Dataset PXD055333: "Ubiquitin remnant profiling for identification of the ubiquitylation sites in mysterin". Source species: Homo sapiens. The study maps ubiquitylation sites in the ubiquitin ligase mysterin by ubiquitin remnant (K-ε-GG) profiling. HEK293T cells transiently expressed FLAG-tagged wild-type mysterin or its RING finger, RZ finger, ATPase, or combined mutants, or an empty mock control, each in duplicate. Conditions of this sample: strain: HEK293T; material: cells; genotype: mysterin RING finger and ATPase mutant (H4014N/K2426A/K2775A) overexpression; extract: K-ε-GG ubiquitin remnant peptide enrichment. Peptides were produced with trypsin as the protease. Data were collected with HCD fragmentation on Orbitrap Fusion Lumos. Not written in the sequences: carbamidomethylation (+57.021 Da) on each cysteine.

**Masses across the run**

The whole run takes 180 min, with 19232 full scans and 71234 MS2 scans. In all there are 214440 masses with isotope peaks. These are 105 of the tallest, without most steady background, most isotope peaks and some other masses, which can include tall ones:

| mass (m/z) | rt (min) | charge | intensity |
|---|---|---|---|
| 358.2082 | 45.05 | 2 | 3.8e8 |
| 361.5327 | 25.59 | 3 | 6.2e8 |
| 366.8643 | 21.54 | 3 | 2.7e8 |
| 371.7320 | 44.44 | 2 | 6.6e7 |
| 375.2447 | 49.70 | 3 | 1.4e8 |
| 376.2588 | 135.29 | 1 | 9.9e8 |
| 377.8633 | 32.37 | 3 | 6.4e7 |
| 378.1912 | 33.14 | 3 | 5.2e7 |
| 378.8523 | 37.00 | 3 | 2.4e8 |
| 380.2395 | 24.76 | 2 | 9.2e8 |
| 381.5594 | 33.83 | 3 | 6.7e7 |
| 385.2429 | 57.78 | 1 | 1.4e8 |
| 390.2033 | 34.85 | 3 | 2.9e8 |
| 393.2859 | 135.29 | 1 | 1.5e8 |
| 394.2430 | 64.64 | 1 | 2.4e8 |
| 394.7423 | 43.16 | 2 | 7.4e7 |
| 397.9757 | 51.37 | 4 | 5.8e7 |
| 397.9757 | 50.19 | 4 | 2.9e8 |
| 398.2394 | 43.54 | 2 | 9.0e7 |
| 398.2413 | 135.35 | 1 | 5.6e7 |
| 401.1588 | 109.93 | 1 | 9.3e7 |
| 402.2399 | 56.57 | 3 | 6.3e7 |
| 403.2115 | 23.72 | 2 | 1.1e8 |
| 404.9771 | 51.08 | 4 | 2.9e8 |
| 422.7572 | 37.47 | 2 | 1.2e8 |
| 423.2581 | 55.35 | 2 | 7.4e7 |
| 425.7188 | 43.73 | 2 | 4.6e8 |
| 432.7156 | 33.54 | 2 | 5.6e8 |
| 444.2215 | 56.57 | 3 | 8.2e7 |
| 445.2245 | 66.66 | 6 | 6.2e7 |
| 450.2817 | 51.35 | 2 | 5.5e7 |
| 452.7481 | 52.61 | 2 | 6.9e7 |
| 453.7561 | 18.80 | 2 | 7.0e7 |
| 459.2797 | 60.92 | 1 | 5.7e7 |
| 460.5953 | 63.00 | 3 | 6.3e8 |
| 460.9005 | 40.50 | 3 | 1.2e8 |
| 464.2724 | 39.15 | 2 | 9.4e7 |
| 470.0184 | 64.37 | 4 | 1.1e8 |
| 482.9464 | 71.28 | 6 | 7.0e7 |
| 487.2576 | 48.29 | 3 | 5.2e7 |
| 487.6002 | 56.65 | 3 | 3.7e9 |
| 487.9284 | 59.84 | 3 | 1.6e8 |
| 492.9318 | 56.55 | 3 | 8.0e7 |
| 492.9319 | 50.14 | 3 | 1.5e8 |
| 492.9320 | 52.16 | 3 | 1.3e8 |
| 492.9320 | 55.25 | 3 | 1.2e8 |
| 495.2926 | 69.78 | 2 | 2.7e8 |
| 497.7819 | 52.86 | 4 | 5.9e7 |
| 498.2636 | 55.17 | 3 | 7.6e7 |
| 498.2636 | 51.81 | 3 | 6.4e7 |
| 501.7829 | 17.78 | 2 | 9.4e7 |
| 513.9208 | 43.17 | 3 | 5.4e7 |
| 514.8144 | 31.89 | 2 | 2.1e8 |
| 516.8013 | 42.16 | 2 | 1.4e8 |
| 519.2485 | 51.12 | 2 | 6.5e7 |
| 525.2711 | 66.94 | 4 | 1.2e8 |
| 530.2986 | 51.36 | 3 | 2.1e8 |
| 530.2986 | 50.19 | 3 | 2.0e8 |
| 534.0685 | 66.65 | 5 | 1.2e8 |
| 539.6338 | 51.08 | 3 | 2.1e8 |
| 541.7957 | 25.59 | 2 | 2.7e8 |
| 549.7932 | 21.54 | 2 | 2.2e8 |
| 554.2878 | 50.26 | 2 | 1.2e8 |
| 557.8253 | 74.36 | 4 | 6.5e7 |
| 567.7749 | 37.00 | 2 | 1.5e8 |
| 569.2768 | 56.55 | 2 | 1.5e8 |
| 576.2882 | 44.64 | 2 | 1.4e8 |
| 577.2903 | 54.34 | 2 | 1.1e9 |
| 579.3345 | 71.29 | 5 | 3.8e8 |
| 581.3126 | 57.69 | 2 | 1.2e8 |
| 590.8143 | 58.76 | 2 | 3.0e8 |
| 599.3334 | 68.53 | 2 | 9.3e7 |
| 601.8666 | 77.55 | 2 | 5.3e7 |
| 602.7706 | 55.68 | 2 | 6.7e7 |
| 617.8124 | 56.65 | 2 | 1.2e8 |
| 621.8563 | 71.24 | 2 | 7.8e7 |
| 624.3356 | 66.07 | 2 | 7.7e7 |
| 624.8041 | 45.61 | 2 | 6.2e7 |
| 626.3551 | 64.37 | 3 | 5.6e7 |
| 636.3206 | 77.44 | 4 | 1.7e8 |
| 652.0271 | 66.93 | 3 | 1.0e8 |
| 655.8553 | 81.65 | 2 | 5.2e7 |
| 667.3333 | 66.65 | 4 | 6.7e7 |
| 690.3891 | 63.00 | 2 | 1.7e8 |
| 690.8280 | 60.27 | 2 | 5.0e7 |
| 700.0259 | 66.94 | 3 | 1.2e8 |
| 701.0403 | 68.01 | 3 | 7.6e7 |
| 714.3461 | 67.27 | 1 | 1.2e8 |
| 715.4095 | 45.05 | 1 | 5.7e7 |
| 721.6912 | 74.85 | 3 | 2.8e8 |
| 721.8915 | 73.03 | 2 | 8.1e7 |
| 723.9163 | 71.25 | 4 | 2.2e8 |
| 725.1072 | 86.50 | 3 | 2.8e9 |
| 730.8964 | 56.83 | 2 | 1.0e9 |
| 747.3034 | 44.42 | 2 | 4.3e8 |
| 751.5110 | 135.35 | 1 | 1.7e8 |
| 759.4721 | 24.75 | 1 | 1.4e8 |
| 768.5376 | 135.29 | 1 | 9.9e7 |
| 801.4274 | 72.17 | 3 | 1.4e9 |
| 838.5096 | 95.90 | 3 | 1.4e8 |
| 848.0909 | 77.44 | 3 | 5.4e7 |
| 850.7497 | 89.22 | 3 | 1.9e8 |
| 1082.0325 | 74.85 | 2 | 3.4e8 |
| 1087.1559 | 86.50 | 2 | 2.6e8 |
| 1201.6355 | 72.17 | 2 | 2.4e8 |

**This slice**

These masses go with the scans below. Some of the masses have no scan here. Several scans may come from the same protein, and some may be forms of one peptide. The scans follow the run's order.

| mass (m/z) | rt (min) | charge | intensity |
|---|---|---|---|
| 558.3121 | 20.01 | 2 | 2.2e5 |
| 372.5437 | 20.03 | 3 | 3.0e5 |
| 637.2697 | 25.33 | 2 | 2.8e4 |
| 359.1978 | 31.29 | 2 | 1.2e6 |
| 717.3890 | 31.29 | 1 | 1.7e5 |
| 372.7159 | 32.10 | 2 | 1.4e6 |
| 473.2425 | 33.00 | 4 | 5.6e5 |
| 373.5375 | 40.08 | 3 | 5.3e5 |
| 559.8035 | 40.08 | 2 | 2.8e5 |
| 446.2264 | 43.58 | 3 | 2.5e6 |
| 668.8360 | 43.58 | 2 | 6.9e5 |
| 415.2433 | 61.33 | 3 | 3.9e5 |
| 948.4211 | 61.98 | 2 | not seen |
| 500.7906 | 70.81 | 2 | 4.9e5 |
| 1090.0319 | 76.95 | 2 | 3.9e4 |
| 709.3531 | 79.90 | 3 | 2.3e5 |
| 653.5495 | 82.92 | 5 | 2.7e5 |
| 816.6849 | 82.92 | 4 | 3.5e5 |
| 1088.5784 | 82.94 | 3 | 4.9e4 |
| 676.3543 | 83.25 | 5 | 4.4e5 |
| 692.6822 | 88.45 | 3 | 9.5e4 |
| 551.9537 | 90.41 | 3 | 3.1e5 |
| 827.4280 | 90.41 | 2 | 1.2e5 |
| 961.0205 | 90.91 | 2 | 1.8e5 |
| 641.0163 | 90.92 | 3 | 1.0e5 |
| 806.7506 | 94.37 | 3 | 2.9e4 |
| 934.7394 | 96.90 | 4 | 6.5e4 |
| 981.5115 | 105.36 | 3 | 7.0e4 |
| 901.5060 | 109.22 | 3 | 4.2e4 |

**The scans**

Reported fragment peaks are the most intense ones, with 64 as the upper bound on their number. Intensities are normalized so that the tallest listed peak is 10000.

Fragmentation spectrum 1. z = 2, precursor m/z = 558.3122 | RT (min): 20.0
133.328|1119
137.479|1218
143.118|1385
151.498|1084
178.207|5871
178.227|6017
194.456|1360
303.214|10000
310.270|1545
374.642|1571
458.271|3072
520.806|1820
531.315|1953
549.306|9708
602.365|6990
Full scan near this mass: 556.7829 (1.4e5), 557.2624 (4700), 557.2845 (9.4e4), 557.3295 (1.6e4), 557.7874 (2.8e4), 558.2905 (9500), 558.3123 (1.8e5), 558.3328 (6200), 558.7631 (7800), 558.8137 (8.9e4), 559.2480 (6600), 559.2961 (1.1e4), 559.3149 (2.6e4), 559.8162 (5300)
Ranked matches:
- EAAK(+114.04)ALDKR	firm, 99%
Source protein: Small ribosomal subunit protein eS12 (RPS12, P25398)
Matched peaks:
303.21: y2
458.27: y7²⁺
531.32: y4
549.31: parent-H2O²⁺
602.37: y5

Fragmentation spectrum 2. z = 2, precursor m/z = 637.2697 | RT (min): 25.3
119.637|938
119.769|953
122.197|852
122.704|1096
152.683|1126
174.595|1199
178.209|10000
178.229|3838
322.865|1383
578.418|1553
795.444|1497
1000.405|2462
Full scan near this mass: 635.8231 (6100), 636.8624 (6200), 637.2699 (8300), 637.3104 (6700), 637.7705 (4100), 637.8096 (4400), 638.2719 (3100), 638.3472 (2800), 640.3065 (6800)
Ranked matches:
- LCSSSSSDTSSR	tentative, 60%
Source protein: Zinc finger C3HC-type protein 1 (ZC3HC1, Q86WB0), if the peptide is right
Matched peaks:
1000.41: y10

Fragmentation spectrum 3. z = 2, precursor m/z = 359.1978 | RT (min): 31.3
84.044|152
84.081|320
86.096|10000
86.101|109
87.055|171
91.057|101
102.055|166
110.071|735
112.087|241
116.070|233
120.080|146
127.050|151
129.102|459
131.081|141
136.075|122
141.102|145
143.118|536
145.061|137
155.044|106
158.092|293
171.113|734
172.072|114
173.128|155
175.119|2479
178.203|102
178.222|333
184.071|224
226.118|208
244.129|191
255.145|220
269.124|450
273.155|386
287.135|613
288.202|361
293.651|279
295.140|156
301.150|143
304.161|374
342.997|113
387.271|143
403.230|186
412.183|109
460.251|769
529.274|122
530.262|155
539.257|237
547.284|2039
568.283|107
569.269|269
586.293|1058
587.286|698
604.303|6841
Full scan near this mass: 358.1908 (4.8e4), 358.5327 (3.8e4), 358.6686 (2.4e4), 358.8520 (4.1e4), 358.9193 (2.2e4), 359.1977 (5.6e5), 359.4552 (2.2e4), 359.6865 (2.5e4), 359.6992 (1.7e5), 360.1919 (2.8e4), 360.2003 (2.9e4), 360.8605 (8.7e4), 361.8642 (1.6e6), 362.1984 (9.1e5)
Ranked matches:
- IGSGVER	firm, 98%
Source protein: Heterogeneous nuclear ribonucleoprotein M (HNRNPM, P52272)
Matched peaks:
84.04: imm. E-H2O
86.10: imm. L/I
102.06: imm. E
112.09: imm. R-NH3
127.05: int. GS-H2O
143.12: a2
145.06: int. GS
158.09: y1-NH3
171.11: b2
175.12: y1
226.12: int. SGV-H2O
244.13: int. SGV
287.14: y2-NH3
293.65: y6-H2O²⁺
301.15: int. GSGV
304.16: y2
403.23: y3
460.25: y4
529.27: y5-H2O
530.26: y5-NH3
547.28: y5
586.29: y6-H2O
604.30: y6

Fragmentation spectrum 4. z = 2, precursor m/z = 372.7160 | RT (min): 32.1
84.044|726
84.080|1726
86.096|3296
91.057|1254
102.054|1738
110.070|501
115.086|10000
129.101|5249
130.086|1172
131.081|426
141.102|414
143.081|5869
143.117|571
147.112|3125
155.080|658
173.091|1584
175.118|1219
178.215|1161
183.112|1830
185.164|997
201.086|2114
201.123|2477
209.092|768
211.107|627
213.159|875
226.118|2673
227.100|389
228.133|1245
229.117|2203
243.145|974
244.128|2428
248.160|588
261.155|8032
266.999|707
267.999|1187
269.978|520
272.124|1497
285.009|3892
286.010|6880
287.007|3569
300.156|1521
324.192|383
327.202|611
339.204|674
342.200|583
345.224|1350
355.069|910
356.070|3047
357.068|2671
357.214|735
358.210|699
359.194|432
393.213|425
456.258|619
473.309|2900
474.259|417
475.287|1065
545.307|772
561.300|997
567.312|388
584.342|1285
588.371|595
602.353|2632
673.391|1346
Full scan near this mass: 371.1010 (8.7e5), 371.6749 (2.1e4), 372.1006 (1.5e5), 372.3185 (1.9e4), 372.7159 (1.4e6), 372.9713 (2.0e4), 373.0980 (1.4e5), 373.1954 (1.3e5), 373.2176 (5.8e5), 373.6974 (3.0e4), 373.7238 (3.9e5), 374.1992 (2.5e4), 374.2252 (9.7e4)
Ranked matches:
- AAEVLNK	fair, 80%
Source protein: Heterogeneous nuclear ribonucleoprotein M (HNRNPM, P52272), if the peptide is right
Matched peaks:
84.04: imm. E-H2O
84.08: imm. K-NH3
86.10: imm. L/I
102.05: imm. E
115.09: a2
129.10: y1-H2O
130.09: y1-NH3
143.08: b2
147.11: y1
243.15: y2-H2O
244.13: a3
261.16: y2
272.12: b3
300.16: int. AEV
324.19: int. EVL-H2O
327.20: int. VLN
342.20: int. EVL
357.21: y3-NH3
473.31: y4
584.34: y5-H2O
602.35: y5
673.39: y6

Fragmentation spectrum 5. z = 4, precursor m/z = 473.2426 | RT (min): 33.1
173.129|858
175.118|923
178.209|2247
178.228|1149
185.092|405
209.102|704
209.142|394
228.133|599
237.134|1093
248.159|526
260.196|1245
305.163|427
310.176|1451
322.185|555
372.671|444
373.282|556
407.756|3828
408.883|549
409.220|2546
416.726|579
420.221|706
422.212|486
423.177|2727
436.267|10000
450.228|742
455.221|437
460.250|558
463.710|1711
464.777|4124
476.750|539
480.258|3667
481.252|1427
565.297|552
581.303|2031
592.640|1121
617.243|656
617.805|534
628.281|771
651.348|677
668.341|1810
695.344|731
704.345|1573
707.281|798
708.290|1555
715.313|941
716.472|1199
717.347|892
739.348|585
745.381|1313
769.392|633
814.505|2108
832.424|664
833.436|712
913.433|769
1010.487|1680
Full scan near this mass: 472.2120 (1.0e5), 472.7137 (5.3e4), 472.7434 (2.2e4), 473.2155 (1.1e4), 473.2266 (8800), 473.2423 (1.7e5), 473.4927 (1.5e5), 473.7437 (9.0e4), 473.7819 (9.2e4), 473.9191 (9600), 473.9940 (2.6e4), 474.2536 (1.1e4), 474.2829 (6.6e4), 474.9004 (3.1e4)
Ranked matches:
- KVAHSDK(+114.04)PGSTSTASFR	fair, 65%
- K(+114.04)VAHSDKPGSTSTASFR	speculative, 35%
Source protein: Vesicle-associated membrane protein-associated protein A (VAPA, Q9P0L0)
Matched peaks for the first candidate:
175.12: y1
305.16: y2-NH3
322.19: y2
409.22: y3
436.27: b4
455.22: int. DK(+114.04)P
480.26: y4
581.30: y5
617.81: y11-H2O²⁺
668.34: y6
769.39: y7
913.43: y9
1010.49: y10

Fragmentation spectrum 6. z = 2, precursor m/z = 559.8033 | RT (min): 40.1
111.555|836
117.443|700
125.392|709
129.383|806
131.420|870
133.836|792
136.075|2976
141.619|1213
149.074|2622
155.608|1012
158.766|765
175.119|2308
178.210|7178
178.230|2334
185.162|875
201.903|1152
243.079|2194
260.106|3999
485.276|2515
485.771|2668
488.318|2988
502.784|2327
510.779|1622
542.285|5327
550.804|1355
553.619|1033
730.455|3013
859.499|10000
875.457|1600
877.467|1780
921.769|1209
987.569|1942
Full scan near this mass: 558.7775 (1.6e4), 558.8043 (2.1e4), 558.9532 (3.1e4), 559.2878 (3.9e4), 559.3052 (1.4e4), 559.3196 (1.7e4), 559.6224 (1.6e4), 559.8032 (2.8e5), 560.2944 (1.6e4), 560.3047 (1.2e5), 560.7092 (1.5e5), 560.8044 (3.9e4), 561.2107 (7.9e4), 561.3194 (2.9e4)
Ranked matches:
- MQEK(+114.04)SILR	firm, 99%
Source protein: Sodium/myo-inositol cotransporter (SLC5A3, P53794)
Matched peaks:
175.12: y1
243.08: b2-NH3
260.11: b2
485.28: y7-H2O²⁺
485.77: y7-NH3²⁺
488.32: y4
730.46: y5
859.50: y6

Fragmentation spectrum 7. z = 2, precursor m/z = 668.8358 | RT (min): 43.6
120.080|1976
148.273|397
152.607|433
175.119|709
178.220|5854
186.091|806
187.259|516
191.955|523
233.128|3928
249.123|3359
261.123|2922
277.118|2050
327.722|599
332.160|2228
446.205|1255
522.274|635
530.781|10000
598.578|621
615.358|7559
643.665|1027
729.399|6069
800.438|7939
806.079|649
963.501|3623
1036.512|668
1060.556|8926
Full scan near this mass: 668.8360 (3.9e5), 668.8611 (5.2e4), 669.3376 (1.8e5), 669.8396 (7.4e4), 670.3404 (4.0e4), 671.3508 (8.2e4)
Ranked matches:
- FEPYANPTK(+114.04)R	firm, 99%
Source protein: Heterogeneous nuclear ribonucleoprotein M (HNRNPM, P52272)
Matched peaks:
120.08: imm. F
175.12: y1
233.13: int. PY-CO
249.12: a2
261.12: int. PY
277.12: b2
332.16: int. PYA
446.21: int. PYAN
530.78: y8²⁺
615.36: y4
729.40: y5
800.44: y6
963.50: y7
1060.56: y8

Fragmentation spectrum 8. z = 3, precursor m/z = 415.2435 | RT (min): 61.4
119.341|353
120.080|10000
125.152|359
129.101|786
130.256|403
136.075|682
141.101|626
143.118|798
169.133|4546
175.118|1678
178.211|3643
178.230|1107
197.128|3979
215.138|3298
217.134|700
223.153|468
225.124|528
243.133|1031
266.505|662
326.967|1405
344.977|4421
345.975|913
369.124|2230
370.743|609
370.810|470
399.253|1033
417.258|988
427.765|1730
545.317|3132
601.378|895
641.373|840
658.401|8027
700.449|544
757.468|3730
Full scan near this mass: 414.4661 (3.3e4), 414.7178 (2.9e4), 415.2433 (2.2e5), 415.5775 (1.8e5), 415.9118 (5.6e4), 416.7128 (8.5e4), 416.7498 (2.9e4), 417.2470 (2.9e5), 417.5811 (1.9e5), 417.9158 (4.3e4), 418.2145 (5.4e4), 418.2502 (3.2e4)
Ranked matches:
- ELFPVLQK(+114.04)R	firm, 99%
Source protein: Integrator complex assembly factor BRAT1 (BRAT1, Q6PJG6)
Matched peaks:
120.08: imm. F
169.13: int. PV-CO
175.12: y1
197.13: int. PV
215.14: a2
225.12: b2-H2O
243.13: b2
417.26: y2
427.77: y6²⁺
545.32: y3
641.37: y4-NH3
658.40: y4
757.47: y5

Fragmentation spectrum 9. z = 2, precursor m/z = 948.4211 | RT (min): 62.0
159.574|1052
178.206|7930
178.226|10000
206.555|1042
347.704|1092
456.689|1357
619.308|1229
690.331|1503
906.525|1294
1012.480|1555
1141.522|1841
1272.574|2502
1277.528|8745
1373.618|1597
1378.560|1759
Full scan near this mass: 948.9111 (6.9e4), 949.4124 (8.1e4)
Ranked matches:
- ELFQTPCTDNPTTDEK	tentative, 60%
Source protein: Proliferation marker protein Ki-67 (MKI67, P46013), if the peptide is right
Matched peaks:
619.31: b5
690.33: y6
1277.53: y11
1378.56: y12

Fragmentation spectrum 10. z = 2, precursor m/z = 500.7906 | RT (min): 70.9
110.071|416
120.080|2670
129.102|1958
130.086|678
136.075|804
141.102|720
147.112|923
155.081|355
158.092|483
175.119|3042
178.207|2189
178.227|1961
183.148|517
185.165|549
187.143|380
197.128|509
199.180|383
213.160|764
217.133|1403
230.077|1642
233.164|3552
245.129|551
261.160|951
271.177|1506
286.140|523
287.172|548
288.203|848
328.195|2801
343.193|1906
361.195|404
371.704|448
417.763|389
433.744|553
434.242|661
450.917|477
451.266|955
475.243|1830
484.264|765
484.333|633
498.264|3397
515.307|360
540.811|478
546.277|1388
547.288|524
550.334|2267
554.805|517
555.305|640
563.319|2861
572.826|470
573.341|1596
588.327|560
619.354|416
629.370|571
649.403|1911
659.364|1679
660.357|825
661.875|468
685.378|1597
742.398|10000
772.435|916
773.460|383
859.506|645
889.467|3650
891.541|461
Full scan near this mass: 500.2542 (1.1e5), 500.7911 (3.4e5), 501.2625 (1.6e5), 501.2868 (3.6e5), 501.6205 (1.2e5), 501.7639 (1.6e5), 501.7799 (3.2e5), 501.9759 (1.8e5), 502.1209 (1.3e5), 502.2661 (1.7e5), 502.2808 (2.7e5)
Ranked matches: no confident match

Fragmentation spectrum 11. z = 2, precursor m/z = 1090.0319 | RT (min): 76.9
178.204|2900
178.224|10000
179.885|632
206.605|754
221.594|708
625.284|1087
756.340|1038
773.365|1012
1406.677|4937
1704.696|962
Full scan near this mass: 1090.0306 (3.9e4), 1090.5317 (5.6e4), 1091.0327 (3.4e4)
Ranked matches: unidentified

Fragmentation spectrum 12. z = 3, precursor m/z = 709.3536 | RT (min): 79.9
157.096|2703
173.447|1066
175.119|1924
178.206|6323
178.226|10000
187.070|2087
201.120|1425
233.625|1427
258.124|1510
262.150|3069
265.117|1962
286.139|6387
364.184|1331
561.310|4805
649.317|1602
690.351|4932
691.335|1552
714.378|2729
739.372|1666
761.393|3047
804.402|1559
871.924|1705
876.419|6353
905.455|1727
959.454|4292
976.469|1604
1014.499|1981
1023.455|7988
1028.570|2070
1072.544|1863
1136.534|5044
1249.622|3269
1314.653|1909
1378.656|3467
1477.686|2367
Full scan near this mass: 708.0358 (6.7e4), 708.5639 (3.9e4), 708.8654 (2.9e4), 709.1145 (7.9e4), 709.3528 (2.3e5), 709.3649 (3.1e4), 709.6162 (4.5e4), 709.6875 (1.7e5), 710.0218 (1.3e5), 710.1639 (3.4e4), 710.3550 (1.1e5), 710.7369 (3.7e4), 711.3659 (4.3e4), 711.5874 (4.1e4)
Ranked matches:
- VGEVTYVELLM(+15.99)DAEGK(+114.04)SR	firm, 99%
Source protein: Heterogeneous nuclear ribonucleoprotein M (HNRNPM, P52272)
Matched peaks:
157.10: b2
175.12: y1
187.07: int. GE
262.15: y2
265.12: int. TY
286.14: b3
364.18: int. VTY
561.31: y4
649.32: b6
690.35: y5
739.37: y12²⁺
761.39: y6
876.42: y7
959.45: y8-CH4SO
976.47: b17²⁺
1023.46: y8
1136.53: y9
1249.62: y10
1378.66: y11

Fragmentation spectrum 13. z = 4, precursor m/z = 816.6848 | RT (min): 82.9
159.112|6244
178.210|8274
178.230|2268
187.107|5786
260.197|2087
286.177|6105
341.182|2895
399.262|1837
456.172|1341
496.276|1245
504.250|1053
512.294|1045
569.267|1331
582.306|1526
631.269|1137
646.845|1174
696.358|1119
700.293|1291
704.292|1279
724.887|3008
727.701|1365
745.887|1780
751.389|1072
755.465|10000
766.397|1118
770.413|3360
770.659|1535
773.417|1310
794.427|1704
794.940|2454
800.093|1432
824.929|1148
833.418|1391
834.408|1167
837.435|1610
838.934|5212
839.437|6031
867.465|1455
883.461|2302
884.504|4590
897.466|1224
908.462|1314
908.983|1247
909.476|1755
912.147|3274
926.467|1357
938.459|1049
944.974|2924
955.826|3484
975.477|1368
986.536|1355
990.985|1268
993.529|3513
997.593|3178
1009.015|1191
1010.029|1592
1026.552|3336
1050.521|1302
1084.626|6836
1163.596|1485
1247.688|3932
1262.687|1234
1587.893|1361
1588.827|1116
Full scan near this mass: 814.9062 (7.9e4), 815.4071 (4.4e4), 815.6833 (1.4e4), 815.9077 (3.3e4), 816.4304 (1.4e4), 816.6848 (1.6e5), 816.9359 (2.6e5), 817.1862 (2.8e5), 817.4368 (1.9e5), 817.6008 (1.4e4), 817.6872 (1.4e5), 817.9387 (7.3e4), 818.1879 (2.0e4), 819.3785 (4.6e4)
Ranked matches:
- SVVLMSHLGRPDGVPMPDKYSLEPVAVELK	firm, 99%
Source protein: Phosphoglycerate kinase 1 (PGK1, P00558)
Matched peaks:
159.11: a2
187.11: b2
260.20: y2
286.18: b3
341.18: int. PDK
399.26: b4
496.28: int. PVAVE
512.29: b5-H2O
646.85: b12²⁺
696.36: y19³⁺
724.89: b14²⁺
755.47: y7
773.42: b15²⁺
794.43: y14²⁺
837.44: y23³⁺
838.93: b16²⁺
839.44: b16²⁺ isotope
867.47: b8
884.50: y8
912.15: y25³⁺
944.97: b18²⁺
955.83: y26³⁺
986.54: y18²⁺
993.53: y27³⁺
997.59: y9
1009.02: b19²⁺
1026.55: y28³⁺
1084.63: y10
1247.69: y11
1587.89: y14
1588.83: y29²⁺

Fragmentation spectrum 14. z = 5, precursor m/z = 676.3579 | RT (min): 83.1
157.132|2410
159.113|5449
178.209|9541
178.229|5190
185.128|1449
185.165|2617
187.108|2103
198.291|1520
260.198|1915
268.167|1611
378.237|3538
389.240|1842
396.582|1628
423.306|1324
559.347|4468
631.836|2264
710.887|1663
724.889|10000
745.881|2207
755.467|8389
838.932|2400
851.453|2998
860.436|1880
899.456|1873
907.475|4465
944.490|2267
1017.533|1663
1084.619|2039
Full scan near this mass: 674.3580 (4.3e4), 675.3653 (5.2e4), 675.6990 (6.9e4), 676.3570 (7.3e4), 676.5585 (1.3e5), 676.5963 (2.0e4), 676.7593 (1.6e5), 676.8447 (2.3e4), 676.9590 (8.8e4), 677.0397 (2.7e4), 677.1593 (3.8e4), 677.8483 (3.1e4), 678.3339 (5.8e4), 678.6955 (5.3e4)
Compared with scan 13, this peptide measures about 114.04 Da heavier. Recurring here: scan 13's b2, b14²⁺, b16²⁺, y2, y7 and y10. Shifted by that mass, divided by the ion's charge: scan 13's y14²⁺ to 851.45.
Ranked matches:
- SVVLMSHLGRPDGVPMPDK(+114.04)YSLEPVAVELK	good, 90%
Source protein: Phosphoglycerate kinase 1 (PGK1, P00558)
Matched peaks:
159.11: a2
187.11: b2
260.20: y2
268.17: b3-H2O
378.24: y7²⁺
389.24: y3
559.35: y5
724.89: b14²⁺
755.47: y7
838.93: b16²⁺
851.45: y14²⁺
1084.62: y10

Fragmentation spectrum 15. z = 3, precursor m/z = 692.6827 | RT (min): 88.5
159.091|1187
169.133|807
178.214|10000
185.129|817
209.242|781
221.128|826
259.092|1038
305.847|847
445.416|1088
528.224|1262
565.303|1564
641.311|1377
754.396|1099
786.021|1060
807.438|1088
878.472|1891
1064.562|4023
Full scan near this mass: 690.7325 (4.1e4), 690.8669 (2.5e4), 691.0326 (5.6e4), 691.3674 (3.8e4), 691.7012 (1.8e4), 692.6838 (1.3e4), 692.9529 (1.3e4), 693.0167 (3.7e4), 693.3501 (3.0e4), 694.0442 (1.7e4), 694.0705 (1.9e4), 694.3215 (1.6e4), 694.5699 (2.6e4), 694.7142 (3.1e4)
Ranked matches:
- EEPVDTDLIWAK(+114.04)MLSSK	good, 90%
Source protein: Calpain-15 (CAPN15, O75808)
Matched peaks:
159.09: imm. W
259.09: b2
565.30: y5
641.31: int. PVDTDL
807.44: y6
878.47: y7
1064.56: y8

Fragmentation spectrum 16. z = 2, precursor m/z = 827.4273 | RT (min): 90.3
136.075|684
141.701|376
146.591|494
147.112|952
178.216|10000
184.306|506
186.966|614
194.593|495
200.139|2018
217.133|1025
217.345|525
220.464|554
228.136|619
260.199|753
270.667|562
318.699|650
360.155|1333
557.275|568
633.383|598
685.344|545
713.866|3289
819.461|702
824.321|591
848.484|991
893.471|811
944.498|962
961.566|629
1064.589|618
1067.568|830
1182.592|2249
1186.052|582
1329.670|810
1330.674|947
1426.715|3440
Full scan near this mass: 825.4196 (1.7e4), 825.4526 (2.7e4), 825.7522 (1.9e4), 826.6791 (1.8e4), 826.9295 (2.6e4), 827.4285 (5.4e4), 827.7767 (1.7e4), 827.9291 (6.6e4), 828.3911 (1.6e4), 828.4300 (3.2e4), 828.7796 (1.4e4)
Ranked matches:
- NLPFDFTWK(+114.04)MLK	firm, 99%
Source protein: Heterogeneous nuclear ribonucleoprotein M (HNRNPM, P52272)
Matched peaks:
147.11: y1
200.14: a2
228.14: b2
260.20: y2
360.16: int. PFD
633.38: y4
713.87: y10²⁺
819.46: y5
1067.57: y7
1182.59: y8
1329.67: y9
1330.67: y9 isotope
1426.72: y10

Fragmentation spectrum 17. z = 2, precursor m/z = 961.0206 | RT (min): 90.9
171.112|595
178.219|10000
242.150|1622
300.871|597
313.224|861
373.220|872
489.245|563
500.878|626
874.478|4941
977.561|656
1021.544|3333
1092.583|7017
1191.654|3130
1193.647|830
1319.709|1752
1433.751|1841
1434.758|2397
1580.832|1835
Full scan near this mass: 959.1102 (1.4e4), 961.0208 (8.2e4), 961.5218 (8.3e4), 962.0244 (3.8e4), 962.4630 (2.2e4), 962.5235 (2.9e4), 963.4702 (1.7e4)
Ranked matches:
- LGAVFNQVAFPLQYTPR	firm, 99%
Source protein: Splicing factor 3B subunit 3 (SF3B3, Q15393)
Matched peaks:
171.11: b2
242.15: b3
373.22: y3
489.25: int. VFNQ
874.48: y7
1021.54: y8
1092.58: y9
1191.65: y10
1319.71: y11
1433.75: y12
1434.76: y12 isotope
1580.83: y13

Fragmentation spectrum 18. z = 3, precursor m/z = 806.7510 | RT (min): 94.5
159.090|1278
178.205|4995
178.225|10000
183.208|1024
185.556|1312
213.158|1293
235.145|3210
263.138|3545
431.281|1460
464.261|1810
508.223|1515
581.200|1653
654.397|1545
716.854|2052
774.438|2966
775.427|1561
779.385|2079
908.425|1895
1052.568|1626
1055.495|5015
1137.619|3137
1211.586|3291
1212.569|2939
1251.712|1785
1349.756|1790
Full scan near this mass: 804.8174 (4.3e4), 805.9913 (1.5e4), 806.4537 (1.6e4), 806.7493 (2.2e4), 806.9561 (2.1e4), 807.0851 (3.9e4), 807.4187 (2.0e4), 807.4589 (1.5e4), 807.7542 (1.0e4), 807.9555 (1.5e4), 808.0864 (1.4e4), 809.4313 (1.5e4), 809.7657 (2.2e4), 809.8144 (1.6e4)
Ranked matches:
- AK(+114.04)QIVWNGPVGVFEWEAFAR	good, 90%
Source protein: Phosphoglycerate kinase 1 (PGK1, P00558)
Matched peaks:
159.09: imm. W
464.26: y4
654.40: b5
779.39: y6
908.43: y7
1055.50: y8
1211.59: y10

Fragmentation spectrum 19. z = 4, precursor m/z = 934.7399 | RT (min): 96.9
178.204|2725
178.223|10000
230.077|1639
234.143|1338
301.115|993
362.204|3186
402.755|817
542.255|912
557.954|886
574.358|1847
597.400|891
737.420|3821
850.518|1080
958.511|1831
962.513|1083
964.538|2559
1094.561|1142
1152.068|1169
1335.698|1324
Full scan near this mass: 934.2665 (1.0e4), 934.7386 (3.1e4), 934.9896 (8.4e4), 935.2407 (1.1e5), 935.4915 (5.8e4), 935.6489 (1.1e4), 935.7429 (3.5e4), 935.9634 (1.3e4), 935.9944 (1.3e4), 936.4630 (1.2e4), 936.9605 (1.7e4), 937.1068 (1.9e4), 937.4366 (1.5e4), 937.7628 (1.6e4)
Ranked matches:
- DGGAQLLFRPLLNK(+114.04)YEQETLENQNLYLVGASK	good, 90%
Source protein: Anoctamin-10 (ANO10, Q9NW15)
Matched peaks:
230.08: b3
234.14: y2
301.12: b4
362.20: y4
542.26: b6
574.36: y6
737.42: y7
850.52: y8
958.51: b9
964.54: y9
1335.70: y12

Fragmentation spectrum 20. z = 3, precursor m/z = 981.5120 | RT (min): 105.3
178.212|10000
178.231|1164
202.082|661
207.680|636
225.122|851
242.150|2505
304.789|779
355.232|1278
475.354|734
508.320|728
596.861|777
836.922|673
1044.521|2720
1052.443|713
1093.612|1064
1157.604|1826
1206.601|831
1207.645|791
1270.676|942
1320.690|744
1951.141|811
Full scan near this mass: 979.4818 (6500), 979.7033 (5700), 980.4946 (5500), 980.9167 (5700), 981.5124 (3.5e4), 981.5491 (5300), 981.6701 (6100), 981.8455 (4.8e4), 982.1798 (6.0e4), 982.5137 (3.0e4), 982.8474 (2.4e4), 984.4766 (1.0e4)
Ranked matches:
- IQLINNM(+15.99)LDKVNEMIIGGGM(+15.99)AFTFLK	speculative, 35%
- IQLINNMLDKVNEM(+15.99)IIGGGM(+15.99)AFTFLK	speculative, 25%
Source protein: Phosphoglycerate kinase 1 (PGK1, P00558), if the peptide is right
Matched peaks for the first candidate:
225.12: b2-NH3
242.15: b2
355.23: b3
508.32: y4
836.92: b14²⁺
1044.52: y10
1157.60: y11
1270.68: y12

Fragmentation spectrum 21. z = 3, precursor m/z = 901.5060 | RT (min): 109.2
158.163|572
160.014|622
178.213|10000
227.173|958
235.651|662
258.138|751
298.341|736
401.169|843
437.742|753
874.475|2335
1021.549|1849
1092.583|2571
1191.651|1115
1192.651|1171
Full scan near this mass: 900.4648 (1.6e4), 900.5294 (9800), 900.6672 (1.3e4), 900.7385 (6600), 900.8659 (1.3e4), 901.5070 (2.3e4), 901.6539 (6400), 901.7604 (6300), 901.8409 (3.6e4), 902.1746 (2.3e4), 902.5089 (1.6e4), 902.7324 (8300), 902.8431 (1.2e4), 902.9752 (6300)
Against scan 17, this peptide measures about 781.47 Da heavier. Shared peaks include that scan's y7, y8, y9 and y10.
Ranked matches:
- ILALEK(+114.04)LGAVFNQVAFPLQYTPR	tentative, 60%
Source protein: Splicing factor 3B subunit 3 (SF3B3, Q15393), if the peptide is right
Matched peaks:
227.17: b2
437.74: y7²⁺
874.48: y7
1021.55: y8
1092.58: y9
1191.65: y10
1192.65: y10 isotope

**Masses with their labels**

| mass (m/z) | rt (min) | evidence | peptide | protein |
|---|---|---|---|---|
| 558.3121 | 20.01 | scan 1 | EAAK(+114.04)ALDKR | RPS12 |
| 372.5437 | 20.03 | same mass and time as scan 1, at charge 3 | EAAK(+114.04)ALDKR | RPS12 |
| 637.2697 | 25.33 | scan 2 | LCSSSSSDTSSR (uncertain) | ZC3HC1, if the peptide is right |
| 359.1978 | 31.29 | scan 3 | IGSGVER | HNRNPM |
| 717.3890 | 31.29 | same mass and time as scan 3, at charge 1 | IGSGVER | HNRNPM |
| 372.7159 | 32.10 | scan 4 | AAEVLNK (uncertain) | HNRNPM, if the peptide is right |
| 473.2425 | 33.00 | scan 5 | KVAHSDK(+114.04)PGSTSTASFR (site uncertain) | VAPA |
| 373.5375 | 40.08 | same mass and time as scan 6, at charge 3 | MQEK(+114.04)SILR | SLC5A3 |
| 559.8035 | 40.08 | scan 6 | MQEK(+114.04)SILR | SLC5A3 |
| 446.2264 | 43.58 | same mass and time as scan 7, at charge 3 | FEPYANPTK(+114.04)R | HNRNPM |
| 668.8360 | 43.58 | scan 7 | FEPYANPTK(+114.04)R | HNRNPM |
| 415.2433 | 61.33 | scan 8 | ELFPVLQK(+114.04)R | BRAT1 |
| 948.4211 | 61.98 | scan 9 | ELFQTPCTDNPTTDEK (uncertain) | MKI67, if the peptide is right |
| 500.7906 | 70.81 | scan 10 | unassigned | - |
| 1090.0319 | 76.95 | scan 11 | unassigned | - |
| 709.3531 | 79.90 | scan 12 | VGEVTYVELLM(+15.99)DAEGK(+114.04)SR | HNRNPM |
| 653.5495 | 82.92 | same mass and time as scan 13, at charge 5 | SVVLMSHLGRPDGVPMPDKYSLEPVAVELK | PGK1 |
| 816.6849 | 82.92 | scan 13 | SVVLMSHLGRPDGVPMPDKYSLEPVAVELK | PGK1 |
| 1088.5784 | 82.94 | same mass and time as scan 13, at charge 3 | SVVLMSHLGRPDGVPMPDKYSLEPVAVELK | PGK1 |
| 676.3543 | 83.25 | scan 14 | SVVLMSHLGRPDGVPMPDK(+114.04)YSLEPVAVELK | PGK1 |
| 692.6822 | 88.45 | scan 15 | EEPVDTDLIWAK(+114.04)MLSSK | CAPN15 |
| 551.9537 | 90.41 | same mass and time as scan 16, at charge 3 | NLPFDFTWK(+114.04)MLK | HNRNPM |
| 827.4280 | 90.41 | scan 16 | NLPFDFTWK(+114.04)MLK | HNRNPM |
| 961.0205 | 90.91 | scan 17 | LGAVFNQVAFPLQYTPR | SF3B3 |
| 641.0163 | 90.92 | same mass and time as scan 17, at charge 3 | LGAVFNQVAFPLQYTPR | SF3B3 |
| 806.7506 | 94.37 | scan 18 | AK(+114.04)QIVWNGPVGVFEWEAFAR | PGK1 |
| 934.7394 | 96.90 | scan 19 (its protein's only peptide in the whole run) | DGGAQLLFRPLLNK(+114.04)YEQETLENQNLYLVGASK | ANO10 (rests on one peptide) |
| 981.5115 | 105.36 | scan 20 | IQLINNM(+15.99)LDKVNEMIIGGGM(+15.99)AFTFLK (only a guess) | PGK1, if the peptide is right |
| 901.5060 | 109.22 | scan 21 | ILALEK(+114.04)LGAVFNQVAFPLQYTPR (uncertain) | SF3B3, if the peptide is right |

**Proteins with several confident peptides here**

- Scans 3, 7, 12 and 16: 4 peptides of Heterogeneous nuclear ribonucleoprotein M (HNRNPM, P52272). These scans cover residues 61-70, 95-112, 479-485 and 659-670 of its 730 residues. Scan 4 may belong here too.
- Scans 13, 14 and 18: 2 peptides of Phosphoglycerate kinase 1 (PGK1, P00558). These scans cover residues 57-86 and 331-350 of its 417 residues. Scan 20 may belong here too.